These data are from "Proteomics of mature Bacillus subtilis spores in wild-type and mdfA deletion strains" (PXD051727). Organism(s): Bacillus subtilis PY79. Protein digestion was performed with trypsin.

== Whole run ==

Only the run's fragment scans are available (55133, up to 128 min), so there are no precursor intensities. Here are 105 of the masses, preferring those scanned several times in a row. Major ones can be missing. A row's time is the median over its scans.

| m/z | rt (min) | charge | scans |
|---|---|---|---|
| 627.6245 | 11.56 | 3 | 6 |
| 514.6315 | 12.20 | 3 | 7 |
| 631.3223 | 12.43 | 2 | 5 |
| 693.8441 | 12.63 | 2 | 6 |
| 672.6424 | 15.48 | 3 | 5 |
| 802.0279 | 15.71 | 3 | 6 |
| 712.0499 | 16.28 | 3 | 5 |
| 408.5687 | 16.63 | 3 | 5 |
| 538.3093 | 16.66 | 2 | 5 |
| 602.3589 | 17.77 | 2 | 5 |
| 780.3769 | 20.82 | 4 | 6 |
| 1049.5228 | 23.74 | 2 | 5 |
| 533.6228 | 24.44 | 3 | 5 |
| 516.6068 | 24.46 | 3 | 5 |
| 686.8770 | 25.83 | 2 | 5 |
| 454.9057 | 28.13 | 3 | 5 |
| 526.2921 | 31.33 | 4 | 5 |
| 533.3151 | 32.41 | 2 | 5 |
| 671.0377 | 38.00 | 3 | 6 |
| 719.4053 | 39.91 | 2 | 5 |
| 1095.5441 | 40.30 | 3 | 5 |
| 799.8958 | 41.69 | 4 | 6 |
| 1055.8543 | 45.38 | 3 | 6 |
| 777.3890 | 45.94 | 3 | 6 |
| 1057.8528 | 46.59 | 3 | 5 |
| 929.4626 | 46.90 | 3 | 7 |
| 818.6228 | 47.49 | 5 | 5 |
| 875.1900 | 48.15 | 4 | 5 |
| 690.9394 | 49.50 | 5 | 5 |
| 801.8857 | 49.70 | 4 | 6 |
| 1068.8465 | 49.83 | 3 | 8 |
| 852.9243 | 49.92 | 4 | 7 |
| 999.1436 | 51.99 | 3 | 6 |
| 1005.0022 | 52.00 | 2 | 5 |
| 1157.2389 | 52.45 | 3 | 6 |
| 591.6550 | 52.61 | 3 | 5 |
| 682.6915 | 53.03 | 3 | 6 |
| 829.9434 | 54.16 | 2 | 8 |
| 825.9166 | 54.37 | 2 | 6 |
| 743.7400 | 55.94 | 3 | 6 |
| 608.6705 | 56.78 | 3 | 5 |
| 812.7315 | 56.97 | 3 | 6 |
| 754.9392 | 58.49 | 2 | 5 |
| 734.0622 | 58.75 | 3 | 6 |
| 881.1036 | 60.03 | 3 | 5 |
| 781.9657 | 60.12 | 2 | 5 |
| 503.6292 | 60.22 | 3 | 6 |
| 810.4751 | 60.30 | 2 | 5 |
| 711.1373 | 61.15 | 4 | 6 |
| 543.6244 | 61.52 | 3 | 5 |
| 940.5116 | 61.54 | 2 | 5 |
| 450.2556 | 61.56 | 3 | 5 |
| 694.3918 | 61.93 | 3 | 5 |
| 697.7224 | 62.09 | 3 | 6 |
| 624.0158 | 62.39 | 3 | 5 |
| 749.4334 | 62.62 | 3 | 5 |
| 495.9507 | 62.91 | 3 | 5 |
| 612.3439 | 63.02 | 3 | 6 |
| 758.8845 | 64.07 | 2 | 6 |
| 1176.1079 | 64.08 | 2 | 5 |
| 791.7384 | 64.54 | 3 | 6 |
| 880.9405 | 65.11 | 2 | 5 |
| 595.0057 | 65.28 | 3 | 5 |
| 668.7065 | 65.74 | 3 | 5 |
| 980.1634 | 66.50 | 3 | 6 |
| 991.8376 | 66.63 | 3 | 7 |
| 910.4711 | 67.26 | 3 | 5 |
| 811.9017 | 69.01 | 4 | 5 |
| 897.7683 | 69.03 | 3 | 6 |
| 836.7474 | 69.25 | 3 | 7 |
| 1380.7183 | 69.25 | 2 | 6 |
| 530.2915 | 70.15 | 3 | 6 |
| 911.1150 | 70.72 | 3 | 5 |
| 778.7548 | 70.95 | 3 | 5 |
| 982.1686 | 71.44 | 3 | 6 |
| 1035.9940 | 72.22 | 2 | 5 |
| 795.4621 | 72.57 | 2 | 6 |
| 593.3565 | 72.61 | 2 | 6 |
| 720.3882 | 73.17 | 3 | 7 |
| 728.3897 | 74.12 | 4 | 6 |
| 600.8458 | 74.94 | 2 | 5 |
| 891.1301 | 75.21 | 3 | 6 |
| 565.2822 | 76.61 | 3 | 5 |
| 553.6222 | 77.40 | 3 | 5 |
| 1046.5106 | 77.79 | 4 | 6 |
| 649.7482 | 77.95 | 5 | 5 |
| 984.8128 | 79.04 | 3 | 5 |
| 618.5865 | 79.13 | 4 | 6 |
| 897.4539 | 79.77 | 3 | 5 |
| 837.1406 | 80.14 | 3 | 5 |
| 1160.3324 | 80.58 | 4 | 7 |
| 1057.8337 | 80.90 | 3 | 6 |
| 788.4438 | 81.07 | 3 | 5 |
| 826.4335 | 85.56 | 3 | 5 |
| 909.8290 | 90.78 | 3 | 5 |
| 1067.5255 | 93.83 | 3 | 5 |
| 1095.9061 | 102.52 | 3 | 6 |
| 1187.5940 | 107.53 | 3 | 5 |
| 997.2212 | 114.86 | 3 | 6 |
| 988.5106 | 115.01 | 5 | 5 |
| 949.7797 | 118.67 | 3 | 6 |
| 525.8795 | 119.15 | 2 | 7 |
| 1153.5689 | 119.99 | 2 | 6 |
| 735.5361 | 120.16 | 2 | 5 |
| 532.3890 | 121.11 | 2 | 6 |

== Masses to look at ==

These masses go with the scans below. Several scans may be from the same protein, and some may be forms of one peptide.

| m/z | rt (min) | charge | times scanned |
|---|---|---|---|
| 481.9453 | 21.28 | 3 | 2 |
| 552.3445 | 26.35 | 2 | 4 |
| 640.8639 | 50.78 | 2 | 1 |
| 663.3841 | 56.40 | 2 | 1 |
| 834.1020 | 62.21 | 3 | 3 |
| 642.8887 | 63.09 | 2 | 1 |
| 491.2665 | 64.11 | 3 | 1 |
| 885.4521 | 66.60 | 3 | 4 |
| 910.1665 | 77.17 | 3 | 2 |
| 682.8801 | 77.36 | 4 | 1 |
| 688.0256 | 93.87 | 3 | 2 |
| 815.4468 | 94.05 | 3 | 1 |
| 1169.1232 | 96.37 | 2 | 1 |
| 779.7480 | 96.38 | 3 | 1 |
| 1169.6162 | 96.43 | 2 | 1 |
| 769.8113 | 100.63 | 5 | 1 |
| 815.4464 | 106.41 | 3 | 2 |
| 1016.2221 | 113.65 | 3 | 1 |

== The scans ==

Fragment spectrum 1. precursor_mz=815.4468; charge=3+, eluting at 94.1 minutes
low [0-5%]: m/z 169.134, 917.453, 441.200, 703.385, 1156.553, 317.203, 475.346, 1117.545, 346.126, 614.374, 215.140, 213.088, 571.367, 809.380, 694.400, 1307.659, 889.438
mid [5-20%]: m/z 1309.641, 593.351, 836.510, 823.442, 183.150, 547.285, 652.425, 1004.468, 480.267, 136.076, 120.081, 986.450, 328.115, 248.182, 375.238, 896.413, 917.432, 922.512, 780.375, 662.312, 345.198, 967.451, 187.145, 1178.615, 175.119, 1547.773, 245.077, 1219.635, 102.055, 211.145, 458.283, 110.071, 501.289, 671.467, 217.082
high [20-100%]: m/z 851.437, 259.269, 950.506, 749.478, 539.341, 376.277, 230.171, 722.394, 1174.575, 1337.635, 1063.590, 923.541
Peaks accounted for: 851.437 b5 | 950.506 b6 | 749.478 y4 | 539.341 y2 | 376.277 y1 | 230.171 cleaved tag | 722.394 b4 | 1063.590 b7 | 923.541 y6 | 593.351 b3 | 836.510 y5 | 823.442 a5 | 183.150 int. PL-CO | 652.425 y3 | 480.267 b2 | 136.076 imm Y | 328.115 int. N[Deamidated]ET-H2O | 922.512 a6 | 187.145 int. TL-CO | 1178.615 b8 | 245.077 int. N[Deamidated]E | 102.055 imm E | 211.145 int. PL | 217.082 int. N[Deamidated]E-CO | 317.203 b1 | 346.126 int. N[Deamidated]ET | 215.140 int. TL | 694.400 a4 | 1307.659 b9
Proposed sequence: [TMT6plex]-SYLEEVIN[Deamidated]ETLSSPLYK[TMT6plex]
Conf.: firm, 98%

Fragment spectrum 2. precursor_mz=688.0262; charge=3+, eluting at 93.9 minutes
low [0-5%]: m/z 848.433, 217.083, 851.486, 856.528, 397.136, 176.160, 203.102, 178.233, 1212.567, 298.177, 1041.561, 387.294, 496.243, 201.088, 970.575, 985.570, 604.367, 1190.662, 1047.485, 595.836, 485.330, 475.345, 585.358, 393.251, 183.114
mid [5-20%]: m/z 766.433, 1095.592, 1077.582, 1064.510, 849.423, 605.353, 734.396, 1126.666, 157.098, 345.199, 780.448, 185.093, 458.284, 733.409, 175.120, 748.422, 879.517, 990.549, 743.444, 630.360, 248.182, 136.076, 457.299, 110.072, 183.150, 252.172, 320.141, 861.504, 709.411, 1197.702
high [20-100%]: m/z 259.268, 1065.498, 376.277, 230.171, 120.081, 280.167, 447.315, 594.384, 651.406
Peaks accounted for: 376.277 y1 | 230.171 cleaved tag | 120.081 imm F | 447.315 y2 | 594.384 y3 | 651.406 y4 | 1064.510 b7 | 780.448 y5 | 733.409 b4 | 457.299 b2 | 848.433 b5 | 851.486 y6 | 604.367 b3 | 1047.485 b7-NH3
Proposed sequence: [TMT6plex]-NIFEDTDFAEGFAK[TMT6plex]
Conf.: firm, 99%

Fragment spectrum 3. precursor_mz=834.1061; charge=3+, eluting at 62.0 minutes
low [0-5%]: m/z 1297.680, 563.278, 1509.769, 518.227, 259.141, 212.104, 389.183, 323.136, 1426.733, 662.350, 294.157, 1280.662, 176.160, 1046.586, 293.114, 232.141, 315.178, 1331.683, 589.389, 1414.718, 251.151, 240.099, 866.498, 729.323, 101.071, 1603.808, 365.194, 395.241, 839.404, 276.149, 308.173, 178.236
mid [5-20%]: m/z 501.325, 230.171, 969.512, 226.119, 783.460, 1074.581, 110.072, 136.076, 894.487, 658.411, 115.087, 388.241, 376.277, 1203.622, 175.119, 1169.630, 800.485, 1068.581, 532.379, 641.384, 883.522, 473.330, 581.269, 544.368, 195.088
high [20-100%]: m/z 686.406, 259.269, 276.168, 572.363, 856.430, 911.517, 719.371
Peaks accounted for: 686.406 b5 | 276.168 y2 | 572.363 b4 | 856.430 y8 | 911.517 b7 | 719.371 y7 | 501.325 b3 | 230.171 cleaved tag | 969.512 y9 | 226.119 int. PQ | 783.460 b6 | 1074.581 b8 | 110.072 imm H | 136.076 imm Y | 894.487 b7-NH3 | 658.411 a5 | 388.241 b2 | 1203.622 b9 | 175.119 y1 | 1169.630 y11 | 1068.581 y10 | 883.522 a7 | 473.330 a3 | 544.368 a4 | 195.088 int. HG | 1297.680 y12 | 563.278 y5 | 518.227 int. PQYE | 259.141 y2-NH3 | 212.104 int. NP | 389.183 int. PQY | 1426.733 y13 | 662.350 y6 | 294.157 int. HGV | 1280.662 y12-NH3 | 1046.586 a8 | 293.114 int. YE | 1331.683 b10 | 1414.718 b11-H2O | 251.151 int. IH | 101.071 imm Q | 365.194 int. HGVA | 839.404 y8-NH3 | 308.173 int. IHG
Proposed sequence: [TMT6plex]-GTLANPQYEQTVIHGVATDTR
Conf.: firm, 99%

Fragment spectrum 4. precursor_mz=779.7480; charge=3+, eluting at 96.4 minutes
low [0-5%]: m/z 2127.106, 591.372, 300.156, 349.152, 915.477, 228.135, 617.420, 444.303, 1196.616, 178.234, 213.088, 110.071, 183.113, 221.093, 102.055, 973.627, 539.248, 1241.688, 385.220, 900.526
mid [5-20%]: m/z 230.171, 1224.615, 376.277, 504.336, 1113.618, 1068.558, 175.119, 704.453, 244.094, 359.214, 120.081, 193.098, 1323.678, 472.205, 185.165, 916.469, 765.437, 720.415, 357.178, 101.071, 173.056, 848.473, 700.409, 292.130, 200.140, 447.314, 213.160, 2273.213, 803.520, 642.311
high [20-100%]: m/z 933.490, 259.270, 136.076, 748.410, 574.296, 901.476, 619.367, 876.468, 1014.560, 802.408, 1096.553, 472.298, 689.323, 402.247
Peaks accounted for: 933.490 b6 | 136.076 imm Y | 748.410 b4 | 574.296 y5 | 901.476 y8 | 619.367 b3 | 876.468 b5 | 1014.560 y9 | 802.408 y7 | 1096.553 b7 | 472.298 b2 | 689.323 y6 | 402.247 y3 | 230.171 cleaved tag | 1224.615 b8 | 1068.558 a7 | 175.119 y1 | 359.214 b1 | 120.081 imm F | 193.098 int. GY-CO | 1323.678 b9 | 185.165 int. VI-CO | 916.469 b6-NH3 | 720.415 a4 | 101.071 imm Q | 173.056 int. DG | 848.473 a5 | 292.130 int. YQ | 200.140 int. QV-CO | 213.160 int. VI | 591.372 a3 | 349.152 int. QGY | 915.477 b6-H2O | 228.135 int. QV | 444.303 a2 | 1196.616 a8 | 221.093 int. GY | 102.055 imm E | 1241.688 y11 | 385.220 y3-NH3
Proposed sequence: [TMT6plex]-ELFEQGYQVIVLDGDNIR
Conf.: firm, 99%

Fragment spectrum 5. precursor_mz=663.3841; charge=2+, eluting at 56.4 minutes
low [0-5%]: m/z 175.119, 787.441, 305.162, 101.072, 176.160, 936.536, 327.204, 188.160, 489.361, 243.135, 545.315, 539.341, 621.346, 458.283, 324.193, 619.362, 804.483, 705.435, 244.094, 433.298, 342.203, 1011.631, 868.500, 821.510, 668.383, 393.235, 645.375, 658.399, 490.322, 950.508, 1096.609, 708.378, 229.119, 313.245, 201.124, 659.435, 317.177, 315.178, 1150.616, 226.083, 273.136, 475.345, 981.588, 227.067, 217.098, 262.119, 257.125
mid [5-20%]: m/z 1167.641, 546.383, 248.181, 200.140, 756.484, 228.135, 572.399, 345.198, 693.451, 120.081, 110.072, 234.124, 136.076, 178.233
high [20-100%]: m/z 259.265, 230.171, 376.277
Peaks accounted for: 230.171 cleaved tag | 376.277 y1 | 345.198 b1 | 136.076 imm Y | 787.441 b5 | 545.315 b3 | 539.341 y2 | 458.283 b2 | 868.500 y5 | 668.383 y3 | 658.399 b4 | 950.508 b6 | 981.588 y6
Proposed sequence: [TMT6plex]-DLSLEYK[TMT6plex]
Conf.: good, 90%

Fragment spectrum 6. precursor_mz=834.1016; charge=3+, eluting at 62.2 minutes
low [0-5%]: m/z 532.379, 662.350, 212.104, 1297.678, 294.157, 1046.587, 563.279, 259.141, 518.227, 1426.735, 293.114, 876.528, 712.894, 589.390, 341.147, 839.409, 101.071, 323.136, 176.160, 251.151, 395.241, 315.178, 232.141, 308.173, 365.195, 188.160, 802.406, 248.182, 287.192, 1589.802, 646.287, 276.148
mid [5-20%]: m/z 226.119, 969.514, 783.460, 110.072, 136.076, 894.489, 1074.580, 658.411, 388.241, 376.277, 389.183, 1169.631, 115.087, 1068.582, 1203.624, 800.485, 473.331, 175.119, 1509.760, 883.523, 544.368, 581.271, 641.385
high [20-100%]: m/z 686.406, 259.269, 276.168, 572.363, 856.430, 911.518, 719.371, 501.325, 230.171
Same precursor as scan 3 and at about the same time. Recurring here: scan 3's y6, y7, y8, y9, y10, y11, y12 and y13.
Peaks accounted for: 686.406 b5 | 276.168 y2 | 572.363 b4 | 856.430 y8 | 911.518 b7 | 719.371 y7 | 501.325 b3 | 230.171 cleaved tag | 226.119 int. PQ | 969.514 y9 | 783.460 b6 | 110.072 imm H | 136.076 imm Y | 894.489 b7-NH3 | 1074.580 b8 | 658.411 a5 | 388.241 b2 | 389.183 int. PQY | 1169.631 y11 | 1068.582 y10 | 1203.624 b9 | 473.331 a3 | 175.119 y1 | 883.523 a7 | 544.368 a4 | 662.350 y6 | 212.104 int. NP | 1297.678 y12 | 294.157 int. HGV | 1046.587 a8 | 563.279 y5 | 259.141 y2-NH3 | 518.227 int. PQYE | 1426.735 y13 | 293.114 int. YE | 839.409 y8-NH3 | 101.071 imm Q | 251.151 int. IH | 308.173 int. IHG | 365.195 int. HGVA | 287.192 b1 | 1589.802 y14 | 646.287 int. PQYEQ
Proposed sequence: [TMT6plex]-GTLANPQYEQTVIHGVATDTR
Conf.: firm, 99%

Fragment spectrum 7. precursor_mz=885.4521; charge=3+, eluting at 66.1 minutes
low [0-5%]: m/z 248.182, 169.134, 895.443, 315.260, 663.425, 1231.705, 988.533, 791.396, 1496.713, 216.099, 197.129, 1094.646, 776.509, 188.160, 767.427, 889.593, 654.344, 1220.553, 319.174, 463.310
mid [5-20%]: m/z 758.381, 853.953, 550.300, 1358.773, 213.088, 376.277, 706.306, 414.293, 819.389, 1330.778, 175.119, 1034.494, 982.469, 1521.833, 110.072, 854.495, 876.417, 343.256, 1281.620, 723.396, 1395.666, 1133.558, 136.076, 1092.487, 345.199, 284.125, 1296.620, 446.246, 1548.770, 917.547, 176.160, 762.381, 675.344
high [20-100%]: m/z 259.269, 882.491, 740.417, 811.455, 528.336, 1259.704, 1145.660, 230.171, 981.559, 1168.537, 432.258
Peaks accounted for: 882.491 b7 | 740.417 b5 | 811.455 b6 | 528.336 b3 | 230.171 cleaved tag | 981.559 b8 | 1168.537 y11-CH4SO | 432.258 y4 | 758.381 y7-CH4SO | 213.088 int. PD | 414.293 b2 | 175.119 y1 | 982.469 y9-CH4SO | 110.072 imm H | 854.495 a7 | 343.256 b1 | 1281.620 y12-CH4SO | 723.396 b5-NH3 | 1395.666 y13-CH4SO | 284.125 int. PDA | 675.344 y6 | 895.443 y8-CH4SO | 315.260 a1 | 1496.713 y14-CH4SO | 216.099 int. TN | 1094.646 b9 | 319.174 y3
Proposed sequence: [TMT6plex]-LANPDAAVITNIGESHM[Oxidation]QDLGSR
Conf.: firm, 99%

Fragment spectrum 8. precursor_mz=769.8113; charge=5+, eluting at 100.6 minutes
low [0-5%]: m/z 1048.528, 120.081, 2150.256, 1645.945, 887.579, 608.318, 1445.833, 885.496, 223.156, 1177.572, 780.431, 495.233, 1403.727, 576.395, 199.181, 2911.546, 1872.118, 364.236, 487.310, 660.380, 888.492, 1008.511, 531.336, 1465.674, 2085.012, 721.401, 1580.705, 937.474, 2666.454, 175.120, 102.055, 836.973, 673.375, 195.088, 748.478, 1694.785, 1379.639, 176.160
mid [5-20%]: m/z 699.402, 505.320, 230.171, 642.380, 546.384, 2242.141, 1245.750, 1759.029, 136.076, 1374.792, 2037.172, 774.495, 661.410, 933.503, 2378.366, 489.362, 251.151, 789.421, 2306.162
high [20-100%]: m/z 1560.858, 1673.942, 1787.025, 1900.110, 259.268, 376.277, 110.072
Peaks accounted for: 1560.858 b10 | 1673.942 b11 | 1787.025 b12 | 1900.110 b13 | 376.277 y1 | 110.072 imm H | 699.402 y4 | 505.320 y2 | 230.171 cleaved tag | 642.380 y3 | 1245.750 b7 | 1759.029 a12 | 136.076 imm Y | 1374.792 b8 | 2037.172 b14 | 933.503 y6 | 2378.366 b17 | 251.151 int. LH | 789.421 b5 | 1048.528 y7 | 2150.256 b15 | 1645.945 a11 | 1445.833 b9 | 885.496 b12-NH3^2 | 223.156 int. LH-CO | 1177.572 y8 | 1872.118 a13 | 364.236 int. ILH | 487.310 y2-H2O | 660.380 b4 | 888.492 b6 | 531.336 b3 | 1465.674 y11 | 1580.705 y12 | 2666.454 b20 | 102.055 imm E | 673.375 int. K[TMT6plex]EAD | 195.088 int. GH
Proposed sequence: [TMT6plex]-STLEEVK[TMT6plex]EADLILHLIDSSNEDYAGHEK[TMT6plex] as its M+2 isotope
Conf.: good, 90%
Alternatives: [TMT6plex]-STLEEVK[TMT6plex]EADLILHLIDSSN[Deamidated]EDYAGHEK[TMT6plex] as its M+1 isotope (speculative, 10%)
The extra dalton could be deamidation or an isotope peak.

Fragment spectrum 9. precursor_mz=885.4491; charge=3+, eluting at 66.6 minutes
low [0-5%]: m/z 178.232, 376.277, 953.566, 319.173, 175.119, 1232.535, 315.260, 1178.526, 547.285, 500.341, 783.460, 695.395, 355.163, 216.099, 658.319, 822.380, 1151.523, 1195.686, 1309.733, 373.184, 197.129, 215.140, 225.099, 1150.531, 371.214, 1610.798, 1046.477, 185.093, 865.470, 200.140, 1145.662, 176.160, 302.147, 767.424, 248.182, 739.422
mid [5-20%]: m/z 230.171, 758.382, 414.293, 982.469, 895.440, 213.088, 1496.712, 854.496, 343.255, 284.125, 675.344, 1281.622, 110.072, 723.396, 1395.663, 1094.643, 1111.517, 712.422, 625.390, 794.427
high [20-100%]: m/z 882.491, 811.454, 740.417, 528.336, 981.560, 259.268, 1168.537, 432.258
The same precursor as scan 7 and at about the same time. Shared peaks include scan 7's b6, b7, b8, b9, y1, y3, y4 and y6.
Peaks accounted for: 882.491 b7 | 811.454 b6 | 740.417 b5 | 528.336 b3 | 981.560 b8 | 1168.537 y11-CH4SO | 432.258 y4 | 230.171 cleaved tag | 758.382 y7-CH4SO | 414.293 b2 | 982.469 y9-CH4SO | 895.440 y8-CH4SO | 213.088 int. PD | 1496.712 y14-CH4SO | 854.496 a7 | 343.255 b1 | 284.125 int. PDA | 675.344 y6 | 1281.622 y12-CH4SO | 110.072 imm H | 723.396 b5-NH3 | 1395.663 y13-CH4SO | 1094.643 b9 | 1111.517 y10-CH4SO | 712.422 a5 | 625.390 b4 | 794.427 b6-NH3 | 953.566 a8 | 319.173 y3 | 175.119 y1 | 1232.535 y11 | 315.260 a1 | 547.285 y5 | 500.341 a3 | 783.460 a6 | 355.163 int. PDAA | 216.099 int. TN | 658.319 y6-NH3 | 822.380 y7 | 1195.686 b10 | 1309.733 b11 | 197.129 int. IT-H2O | 215.140 int. IT | 225.099 int. SH | 1046.477 y9 | 185.093 int. PD-CO | 865.470 b7-NH3 | 302.147 y3-NH3
Proposed sequence: [TMT6plex]-LANPDAAVITNIGESHM[Oxidation]QDLGSR
Conf.: firm, 99%

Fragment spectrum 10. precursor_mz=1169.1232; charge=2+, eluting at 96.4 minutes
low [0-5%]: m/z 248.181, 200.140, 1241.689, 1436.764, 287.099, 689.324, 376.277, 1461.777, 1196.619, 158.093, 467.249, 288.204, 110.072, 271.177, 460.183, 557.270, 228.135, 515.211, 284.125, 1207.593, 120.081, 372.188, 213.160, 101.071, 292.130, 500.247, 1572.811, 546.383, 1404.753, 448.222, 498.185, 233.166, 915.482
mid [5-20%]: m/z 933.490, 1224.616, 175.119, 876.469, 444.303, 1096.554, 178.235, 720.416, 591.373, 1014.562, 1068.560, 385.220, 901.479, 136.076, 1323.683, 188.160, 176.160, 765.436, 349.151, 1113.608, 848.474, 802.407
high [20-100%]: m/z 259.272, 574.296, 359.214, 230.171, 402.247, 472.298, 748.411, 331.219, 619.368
Same neutral mass as scan 4, at another charge and at about the same time. Recurring here: that scan's y1, y3, y5, y6, y7, y8, y9 and y11.
Peaks accounted for: 574.296 y5 | 359.214 b1 | 230.171 cleaved tag | 402.247 y3 | 472.298 b2 | 748.411 b4 | 331.219 a1 | 619.368 b3 | 933.490 b6 | 1224.616 b8 | 175.119 y1 | 876.469 b5 | 444.303 a2 | 1096.554 b7 | 720.416 a4 | 591.373 a3 | 1014.562 y9 | 1068.560 a7 | 385.220 y3-NH3 | 901.479 y8 | 136.076 imm Y | 1323.683 b9 | 349.151 int. QGY | 848.474 a5 | 802.407 y7 | 200.140 int. QV-CO | 1241.689 y11 | 1436.764 b10 | 287.099 int. GDN | 689.324 y6 | 1461.777 y13 | 1196.619 a8 | 158.093 y1-NH3 | 288.204 y2 | 271.177 y2-NH3 | 557.270 y5-NH3 | 228.135 int. QV | 1207.593 b8-NH3 | 120.081 imm F | 213.160 int. VI | 101.071 imm Q | 292.130 int. YQ | 500.247 y4-NH3 | 1572.811 y14-NH3 | 1404.753 y12 | 448.222 int. GYQV | 915.482 b6-H2O
Proposed sequence: [TMT6plex]-ELFEQGYQVIVLDGDNIR
Conf.: firm, 99%

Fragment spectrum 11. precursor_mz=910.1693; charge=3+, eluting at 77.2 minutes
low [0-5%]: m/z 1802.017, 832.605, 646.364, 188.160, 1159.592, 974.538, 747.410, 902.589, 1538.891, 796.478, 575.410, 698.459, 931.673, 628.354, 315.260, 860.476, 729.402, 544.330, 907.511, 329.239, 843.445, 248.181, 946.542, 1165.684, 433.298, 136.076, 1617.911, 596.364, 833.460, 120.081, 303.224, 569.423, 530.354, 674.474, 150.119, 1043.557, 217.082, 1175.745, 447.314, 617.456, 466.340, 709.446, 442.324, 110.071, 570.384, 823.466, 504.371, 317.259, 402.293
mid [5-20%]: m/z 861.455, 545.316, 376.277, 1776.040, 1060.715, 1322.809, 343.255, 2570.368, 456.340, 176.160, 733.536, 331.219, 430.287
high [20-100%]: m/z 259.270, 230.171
Peaks accounted for: 230.171 cleaved tag | 861.455 b6 | 545.316 b3 | 376.277 y1 | 1060.715 y5 | 1322.809 y7 | 733.536 y2 | 331.219 b1 | 430.287 b2 | 832.605 y3 | 646.364 b4 | 974.538 b7 | 747.410 b5 | 1538.891 y9 | 931.673 y4 | 628.354 b4-H2O | 729.402 b5-H2O | 843.445 b6-H2O | 946.542 a7 | 833.460 a6 | 120.081 imm F | 303.224 a1 | 1043.557 b8-H2O | 1175.745 y6 | 466.340 y4^2 | 402.293 a2
Proposed sequence: [TMT6plex]-TVDTTNISETDFDEVVK[TMT6plex]K[TMT6plex]
Conf.: firm, 99%

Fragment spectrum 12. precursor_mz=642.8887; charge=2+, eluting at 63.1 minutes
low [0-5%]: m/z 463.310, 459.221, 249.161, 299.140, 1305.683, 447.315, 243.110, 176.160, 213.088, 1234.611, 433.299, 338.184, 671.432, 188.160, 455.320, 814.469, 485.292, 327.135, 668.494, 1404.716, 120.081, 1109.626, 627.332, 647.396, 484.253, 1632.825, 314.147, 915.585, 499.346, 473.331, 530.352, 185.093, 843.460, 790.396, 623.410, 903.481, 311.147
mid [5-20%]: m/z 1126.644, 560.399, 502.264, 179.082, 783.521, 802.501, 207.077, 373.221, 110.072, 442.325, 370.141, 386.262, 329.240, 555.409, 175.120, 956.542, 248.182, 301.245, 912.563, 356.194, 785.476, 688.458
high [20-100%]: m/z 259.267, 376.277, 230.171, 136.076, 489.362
Peaks accounted for: 230.171 cleaved tag | 502.264 y4 | 783.521 b5 | 373.221 y3 | 442.325 b2 | 329.240 b1 | 555.409 b3 | 175.120 y1 | 956.542 y8 | 301.245 a1 | 912.563 b6 | 356.194 y3-NH3 | 668.494 b4 | 484.253 y4-H2O | 843.460 y7
Proposed sequence: [TMT6plex]-VLILDEPTR
Conf.: firm, 99%

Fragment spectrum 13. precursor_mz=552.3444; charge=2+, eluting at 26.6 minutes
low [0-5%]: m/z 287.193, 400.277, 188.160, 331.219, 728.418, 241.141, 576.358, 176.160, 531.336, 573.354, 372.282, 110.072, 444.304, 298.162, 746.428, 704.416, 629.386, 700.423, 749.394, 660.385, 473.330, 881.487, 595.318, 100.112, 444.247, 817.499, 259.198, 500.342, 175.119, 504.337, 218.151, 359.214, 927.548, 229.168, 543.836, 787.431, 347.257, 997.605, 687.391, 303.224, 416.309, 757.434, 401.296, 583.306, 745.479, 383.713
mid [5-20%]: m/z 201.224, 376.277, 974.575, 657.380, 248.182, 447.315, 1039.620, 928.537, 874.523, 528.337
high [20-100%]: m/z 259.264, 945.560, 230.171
Peaks accounted for: 230.171 cleaved tag | 376.277 y1 | 657.380 b5 | 447.315 y2 | 287.193 b1 | 728.418 b6 | 629.386 a5 | 700.423 y5-H2O | 817.499 y6 | 259.198 a1 | 504.337 y3 | 543.836 precursor-NH3^2
Proposed sequence: [TMT6plex]-GVDVGAK[TMT6plex]
Conf.: good, 90%

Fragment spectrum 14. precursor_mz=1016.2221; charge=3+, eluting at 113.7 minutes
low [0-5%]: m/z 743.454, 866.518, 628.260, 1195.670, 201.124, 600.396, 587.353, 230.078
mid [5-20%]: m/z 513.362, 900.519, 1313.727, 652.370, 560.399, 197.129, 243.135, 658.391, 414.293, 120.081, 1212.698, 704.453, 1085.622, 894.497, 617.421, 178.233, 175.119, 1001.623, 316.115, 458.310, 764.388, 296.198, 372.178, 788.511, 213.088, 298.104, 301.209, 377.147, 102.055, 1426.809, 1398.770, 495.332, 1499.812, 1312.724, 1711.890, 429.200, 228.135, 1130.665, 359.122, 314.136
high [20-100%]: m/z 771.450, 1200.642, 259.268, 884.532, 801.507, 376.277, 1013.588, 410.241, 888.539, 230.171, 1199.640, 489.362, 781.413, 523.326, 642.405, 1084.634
Peaks accounted for: 771.450 b5 | 1200.642 b9 iso1 | 884.532 b6 | 801.507 y5 | 376.277 y1 | 888.539 y6 | 230.171 cleaved tag | 1199.640 b9 | 489.362 y2 | 642.405 b4 | 513.362 b3 | 1313.727 b10 iso1 | 243.135 int. EL | 414.293 b2 | 120.081 imm F | 704.453 y4 | 617.421 y3 | 1001.623 y7 | 316.115 int. EAD | 372.178 int. EEL | 298.104 int. EAD-H2O | 301.209 b1 | 102.055 imm E | 1312.724 b10 | 429.200 int. LEAD | 1130.665 y8 | 743.454 a5 | 866.518 b6-H2O | 201.124 int. LS | 600.396 y3-NH3
Proposed sequence: [TMT6plex]-ALVEELEADLLIFN[Deamidated]DELSPSQLK[TMT6plex] as its M+1 isotope
Conf.: good, 90%

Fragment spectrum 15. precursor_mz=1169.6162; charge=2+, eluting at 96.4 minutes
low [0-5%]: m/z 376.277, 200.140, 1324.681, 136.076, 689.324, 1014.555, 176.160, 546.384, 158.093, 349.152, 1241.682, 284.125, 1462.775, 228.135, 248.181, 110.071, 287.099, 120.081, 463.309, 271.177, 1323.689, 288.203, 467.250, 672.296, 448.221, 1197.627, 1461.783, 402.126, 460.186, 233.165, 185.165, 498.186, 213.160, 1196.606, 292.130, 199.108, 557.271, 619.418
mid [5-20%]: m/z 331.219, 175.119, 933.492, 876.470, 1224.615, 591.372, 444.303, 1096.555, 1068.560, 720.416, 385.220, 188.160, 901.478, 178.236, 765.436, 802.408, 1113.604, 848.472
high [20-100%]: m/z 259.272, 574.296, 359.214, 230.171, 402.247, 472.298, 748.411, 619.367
Peaks accounted for: 574.296 y5 | 359.214 b1 | 230.171 cleaved tag | 402.247 y3 | 472.298 b2 | 748.411 b4 | 619.367 b3 | 331.219 a1 | 175.119 y1 | 933.492 b6 | 876.470 b5 | 1224.615 b8 | 591.372 a3 | 444.303 a2 | 1096.555 b7 | 1068.560 a7 | 720.416 a4 | 385.220 y3-NH3 | 901.478 y8 | 802.408 y7 | 848.472 a5 | 200.140 int. QV-CO | 1324.681 b9 iso1 | 136.076 imm Y | 689.324 y6 | 1014.555 y9 | 158.093 y1-NH3 | 349.152 int. QGY | 1241.682 y11 | 1462.775 y13 iso1 | 228.135 int. QV | 287.099 int. GDN | 120.081 imm F | 271.177 y2-NH3 | 1323.689 b9 | 288.203 y2 | 672.296 y6-NH3 | 448.221 int. GYQV | 1461.783 y13 | 402.126 int. DGDN | 185.165 int. VI-CO | 213.160 int. VI | 292.130 int. YQ | 557.271 y5-NH3
Proposed sequence: [TMT6plex]-ELFEQGYQVIVLDGDNIR as its M+1 isotope
Conf.: firm, 99%

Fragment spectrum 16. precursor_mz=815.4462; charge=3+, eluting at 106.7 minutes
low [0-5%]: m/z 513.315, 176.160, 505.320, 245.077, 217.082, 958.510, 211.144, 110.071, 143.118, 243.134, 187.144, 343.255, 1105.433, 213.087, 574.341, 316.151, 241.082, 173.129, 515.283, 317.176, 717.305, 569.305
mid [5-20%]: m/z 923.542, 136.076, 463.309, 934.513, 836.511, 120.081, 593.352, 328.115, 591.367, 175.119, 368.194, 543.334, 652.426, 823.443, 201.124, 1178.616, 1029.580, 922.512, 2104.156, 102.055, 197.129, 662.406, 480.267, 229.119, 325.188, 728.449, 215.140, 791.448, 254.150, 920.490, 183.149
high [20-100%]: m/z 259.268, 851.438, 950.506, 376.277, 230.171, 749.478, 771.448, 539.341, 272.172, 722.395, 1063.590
Same precursor as scan 1, but 13 min later. The peaks in common include scan 1's b7, b8, y1, y2, y3, y4, y5 and y6.
Peaks accounted for: 851.438 b5 | 950.506 b6 | 376.277 y1 | 230.171 cleaved tag | 749.478 y4 | 539.341 y2 | 722.395 b4 | 1063.590 b7 | 923.542 y6 | 136.076 imm Y | 836.511 y5 | 593.352 b3 | 652.426 y3 | 823.443 a5 | 201.124 int. LS | 1178.616 b8 | 922.512 a6 | 102.055 imm E | 197.129 int. TL-H2O | 480.267 b2 | 229.119 int. EV | 215.140 int. TL | 183.149 int. PL-CO | 245.077 int. N[Deamidated]E | 217.082 int. N[Deamidated]E-CO | 211.144 int. PL | 243.134 int. LE | 187.144 int. TL-CO | 173.129 int. LS-CO
Proposed sequence: [TMT6plex]-SYLEEVIN[Deamidated]ETLSSPLYK[TMT6plex]
Conf.: firm, 98%

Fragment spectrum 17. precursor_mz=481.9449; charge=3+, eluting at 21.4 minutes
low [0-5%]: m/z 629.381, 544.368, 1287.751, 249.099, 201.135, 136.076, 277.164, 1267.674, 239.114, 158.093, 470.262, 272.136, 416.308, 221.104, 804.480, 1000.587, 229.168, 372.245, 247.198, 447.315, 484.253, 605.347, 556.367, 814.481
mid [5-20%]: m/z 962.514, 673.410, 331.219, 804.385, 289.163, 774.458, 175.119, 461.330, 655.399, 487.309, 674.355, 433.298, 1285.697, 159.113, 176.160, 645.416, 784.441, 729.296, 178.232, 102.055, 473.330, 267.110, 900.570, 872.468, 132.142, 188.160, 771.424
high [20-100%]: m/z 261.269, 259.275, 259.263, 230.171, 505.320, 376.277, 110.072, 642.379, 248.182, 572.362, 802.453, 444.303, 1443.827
Peaks accounted for: 230.171 cleaved tag | 505.320 y2 | 376.277 y1 | 110.072 imm H | 642.379 y3 | 572.362 b3 | 802.453 b5 | 444.303 b2 | 1443.827 precursor | 673.410 b4 | 331.219 b1 | 774.458 a5 | 655.399 b4-H2O | 487.309 y2-H2O | 645.416 a4 | 784.441 b5-H2O | 102.055 imm E | 872.468 y5 | 771.424 y4 | 544.368 a3 | 470.262 b6^2 | 416.308 a2
Proposed sequence: [TMT6plex]-TLQTEHEK[TMT6plex]
Conf.: firm, 99%

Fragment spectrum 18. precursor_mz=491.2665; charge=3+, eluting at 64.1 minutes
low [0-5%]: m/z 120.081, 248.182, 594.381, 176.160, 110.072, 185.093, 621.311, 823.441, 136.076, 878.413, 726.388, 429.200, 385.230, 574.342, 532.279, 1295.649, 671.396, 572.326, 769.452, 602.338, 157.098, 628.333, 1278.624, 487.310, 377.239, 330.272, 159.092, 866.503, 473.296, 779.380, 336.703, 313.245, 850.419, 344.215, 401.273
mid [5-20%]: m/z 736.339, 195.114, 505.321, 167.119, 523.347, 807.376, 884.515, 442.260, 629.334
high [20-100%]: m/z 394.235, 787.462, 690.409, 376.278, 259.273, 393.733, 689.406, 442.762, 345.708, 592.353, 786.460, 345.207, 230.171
Peaks accounted for: 376.278 y1 | 230.171 cleaved tag | 736.339 b4 | 523.347 y2 | 807.376 b5 | 120.081 imm F | 594.381 y3 | 621.311 b3 | 878.413 b6 | 377.239 b1 | 779.380 a5 | 850.419 a6
Proposed sequence: [TMT6plex]-FEDDAAAFK[TMT6plex]
Conf.: good, 90%

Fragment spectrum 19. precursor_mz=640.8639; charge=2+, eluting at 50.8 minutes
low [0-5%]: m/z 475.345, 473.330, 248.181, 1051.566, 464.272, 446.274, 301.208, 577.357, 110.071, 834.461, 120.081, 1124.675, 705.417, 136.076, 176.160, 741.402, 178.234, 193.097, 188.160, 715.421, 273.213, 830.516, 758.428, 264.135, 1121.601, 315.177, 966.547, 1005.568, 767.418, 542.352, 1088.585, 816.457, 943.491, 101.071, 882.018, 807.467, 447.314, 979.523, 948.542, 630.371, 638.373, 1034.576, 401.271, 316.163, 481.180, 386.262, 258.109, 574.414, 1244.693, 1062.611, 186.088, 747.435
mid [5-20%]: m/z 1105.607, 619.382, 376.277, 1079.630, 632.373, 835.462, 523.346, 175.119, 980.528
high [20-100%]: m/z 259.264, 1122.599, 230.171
Peaks accounted for: 230.171 cleaved tag | 1105.607 b8 | 835.462 b5 iso1 | 175.119 y1 | 980.528 y8 iso1 | 464.272 b2 | 446.274 y4 | 301.208 b1 | 577.357 b3 | 834.461 b5 | 705.417 b4 | 136.076 imm Y | 273.213 a1 | 315.177 y3-H2O | 1088.585 b8-NH3 | 816.457 y7 | 101.071 imm Q | 979.523 y8 | 316.163 y3-NH3
Proposed sequence: [TMT6plex]-AYLQELGTR as its M+1 isotope
Conf.: firm, 99%

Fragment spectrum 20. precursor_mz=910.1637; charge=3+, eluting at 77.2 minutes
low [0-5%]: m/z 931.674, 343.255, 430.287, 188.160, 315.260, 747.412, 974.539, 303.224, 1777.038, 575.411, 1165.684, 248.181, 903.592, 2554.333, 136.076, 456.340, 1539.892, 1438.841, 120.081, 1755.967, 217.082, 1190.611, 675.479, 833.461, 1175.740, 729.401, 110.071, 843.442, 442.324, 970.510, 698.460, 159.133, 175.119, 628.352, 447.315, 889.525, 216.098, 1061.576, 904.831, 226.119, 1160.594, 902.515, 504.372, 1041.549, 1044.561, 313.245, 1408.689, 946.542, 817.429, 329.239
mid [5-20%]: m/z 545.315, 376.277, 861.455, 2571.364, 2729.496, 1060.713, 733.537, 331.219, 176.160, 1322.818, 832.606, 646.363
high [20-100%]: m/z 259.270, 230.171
The same precursor as scan 11 and at about the same time. The peaks in common include that scan's b7, y1, y2, y3, y4, y5, y6 and y7.
Peaks accounted for: 230.171 cleaved tag | 545.315 b3 | 376.277 y1 | 861.455 b6 | 1060.713 y5 | 733.537 y2 | 331.219 b1 | 1322.818 y7 | 832.606 y3 | 646.363 b4 | 931.674 y4 | 430.287 b2 | 747.412 b5 | 974.539 b7 | 303.224 a1 | 120.081 imm F | 1190.611 b9 | 833.461 a6 | 1175.740 y6 | 729.401 b5-H2O | 843.442 b6-H2O | 628.352 b4-H2O | 1061.576 b8 | 946.542 a7
Proposed sequence: [TMT6plex]-TVDTTNISETDFDEVVK[TMT6plex]K[TMT6plex]
Conf.: firm, 99%

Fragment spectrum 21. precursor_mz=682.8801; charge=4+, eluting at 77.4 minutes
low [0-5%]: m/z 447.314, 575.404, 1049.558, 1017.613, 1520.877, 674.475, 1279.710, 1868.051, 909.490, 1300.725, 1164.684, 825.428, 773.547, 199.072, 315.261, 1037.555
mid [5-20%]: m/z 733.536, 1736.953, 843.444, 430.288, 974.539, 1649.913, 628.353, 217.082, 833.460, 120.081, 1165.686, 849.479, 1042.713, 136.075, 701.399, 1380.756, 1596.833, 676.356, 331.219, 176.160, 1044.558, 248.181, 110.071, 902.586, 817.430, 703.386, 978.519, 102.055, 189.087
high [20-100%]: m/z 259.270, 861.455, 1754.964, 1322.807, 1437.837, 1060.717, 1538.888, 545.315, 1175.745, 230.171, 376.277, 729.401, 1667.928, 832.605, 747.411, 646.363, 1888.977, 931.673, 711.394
Same neutral mass as scan 11, in a different charge state and at about the same time. The peaks in common include that scan's y1, y2, y3, y4, y5, y6, y7 and y9.
Peaks accounted for: 861.455 b6 | 1754.964 y11 | 1322.807 y7 | 1437.837 y8 | 1060.717 y5 | 1538.888 y9 | 545.315 b3 | 1175.745 y6 | 230.171 cleaved tag | 376.277 y1 | 729.401 b5-H2O | 1667.928 y10 | 832.605 y3 | 747.411 b5 | 646.363 b4 | 931.673 y4 | 733.536 y2 | 1736.953 y11-H2O | 843.444 b6-H2O | 430.288 b2 | 974.539 b7 | 1649.913 y10-H2O | 628.353 b4-H2O | 217.082 int. DT | 833.460 a6 | 120.081 imm F | 1042.713 y5-H2O | 331.219 b1 | 102.055 imm E | 189.087 int. DT-CO | 1520.877 y9-H2O | 1868.051 y12 | 199.072 int. DT-H2O
Proposed sequence: [TMT6plex]-TVDTTNISETDFDEVVK[TMT6plex]K[TMT6plex]
Conf.: firm, 99%

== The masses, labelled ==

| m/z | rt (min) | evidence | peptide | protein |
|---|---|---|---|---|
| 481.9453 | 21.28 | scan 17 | [TMT6plex]-TLQTEHEK[TMT6plex] | gerD |
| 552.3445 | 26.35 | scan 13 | [TMT6plex]-GVDVGAK[TMT6plex] | rbsA |
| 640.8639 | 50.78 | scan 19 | [TMT6plex]-AYLQELGTR as its M+1 isotope | murF |
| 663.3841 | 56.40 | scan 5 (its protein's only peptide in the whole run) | [TMT6plex]-DLSLEYK[TMT6plex] | kapD (rests on one peptide) |
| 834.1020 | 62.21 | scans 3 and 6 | [TMT6plex]-GTLANPQYEQTVIHGVATDTR | murF |
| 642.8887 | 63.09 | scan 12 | [TMT6plex]-VLILDEPTR | rbsA |
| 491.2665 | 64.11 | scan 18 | [TMT6plex]-FEDDAAAFK[TMT6plex] | hflX |
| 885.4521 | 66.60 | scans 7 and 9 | [TMT6plex]-LANPDAAVITNIGESHM[Oxidation]QDLGSR | murF |
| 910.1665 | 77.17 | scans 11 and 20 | [TMT6plex]-TVDTTNISETDFDEVVK[TMT6plex]K[TMT6plex] | rbsA |
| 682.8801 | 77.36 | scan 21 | [TMT6plex]-TVDTTNISETDFDEVVK[TMT6plex]K[TMT6plex] | rbsA |
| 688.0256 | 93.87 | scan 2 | [TMT6plex]-NIFEDTDFAEGFAK[TMT6plex] | gerD |
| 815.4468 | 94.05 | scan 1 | [TMT6plex]-SYLEEVIN[Deamidated]ETLSSPLYK[TMT6plex] | gerD |
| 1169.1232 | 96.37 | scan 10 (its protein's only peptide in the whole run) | [TMT6plex]-ELFEQGYQVIVLDGDNIR | cysC (rests on one peptide) |
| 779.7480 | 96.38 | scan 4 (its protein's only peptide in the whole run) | [TMT6plex]-ELFEQGYQVIVLDGDNIR | cysC (rests on one peptide) |
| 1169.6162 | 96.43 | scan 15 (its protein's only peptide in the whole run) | [TMT6plex]-ELFEQGYQVIVLDGDNIR as its M+1 isotope | cysC (rests on one peptide) |
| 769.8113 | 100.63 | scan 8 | [TMT6plex]-STLEEVK[TMT6plex]EADLILHLIDSSNEDYAGHEK[TMT6plex] as its M+2 isotope | hflX |
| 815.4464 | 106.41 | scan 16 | [TMT6plex]-SYLEEVIN[Deamidated]ETLSSPLYK[TMT6plex] | gerD |
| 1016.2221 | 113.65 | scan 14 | [TMT6plex]-ALVEELEADLLIFN[Deamidated]DELSPSQLK[TMT6plex] as its M+1 isotope | hflX |

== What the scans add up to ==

- Scans 1, 2, 16 and 17: 3 peptides of Spore germination protein GerD (gerD, P16450). These scans cover residues 90-111 and 150-166 of its 185 residues.
- Scans 3, 6, 7, 9 and 19: 3 peptides of UDP-N-acetylmuramoyl-tripeptide--D-alanyl-D-alanine ligase (murF, P96613). These scans cover residues 15-35, 99-107 and 179-201 of its 457 residues.
- Scans 8, 14 and 18: 3 peptides of GTPase HflX (hflX, P94478). These scans cover residues 71-93, 272-299 and 344-352 of its 420 residues.
- Scans 11, 12, 13, 20 and 21: 3 peptides of Ribose import ATP-binding protein RbsA (rbsA, P36947). These scans cover residues 217-234 and 414-429 of its 493 residues.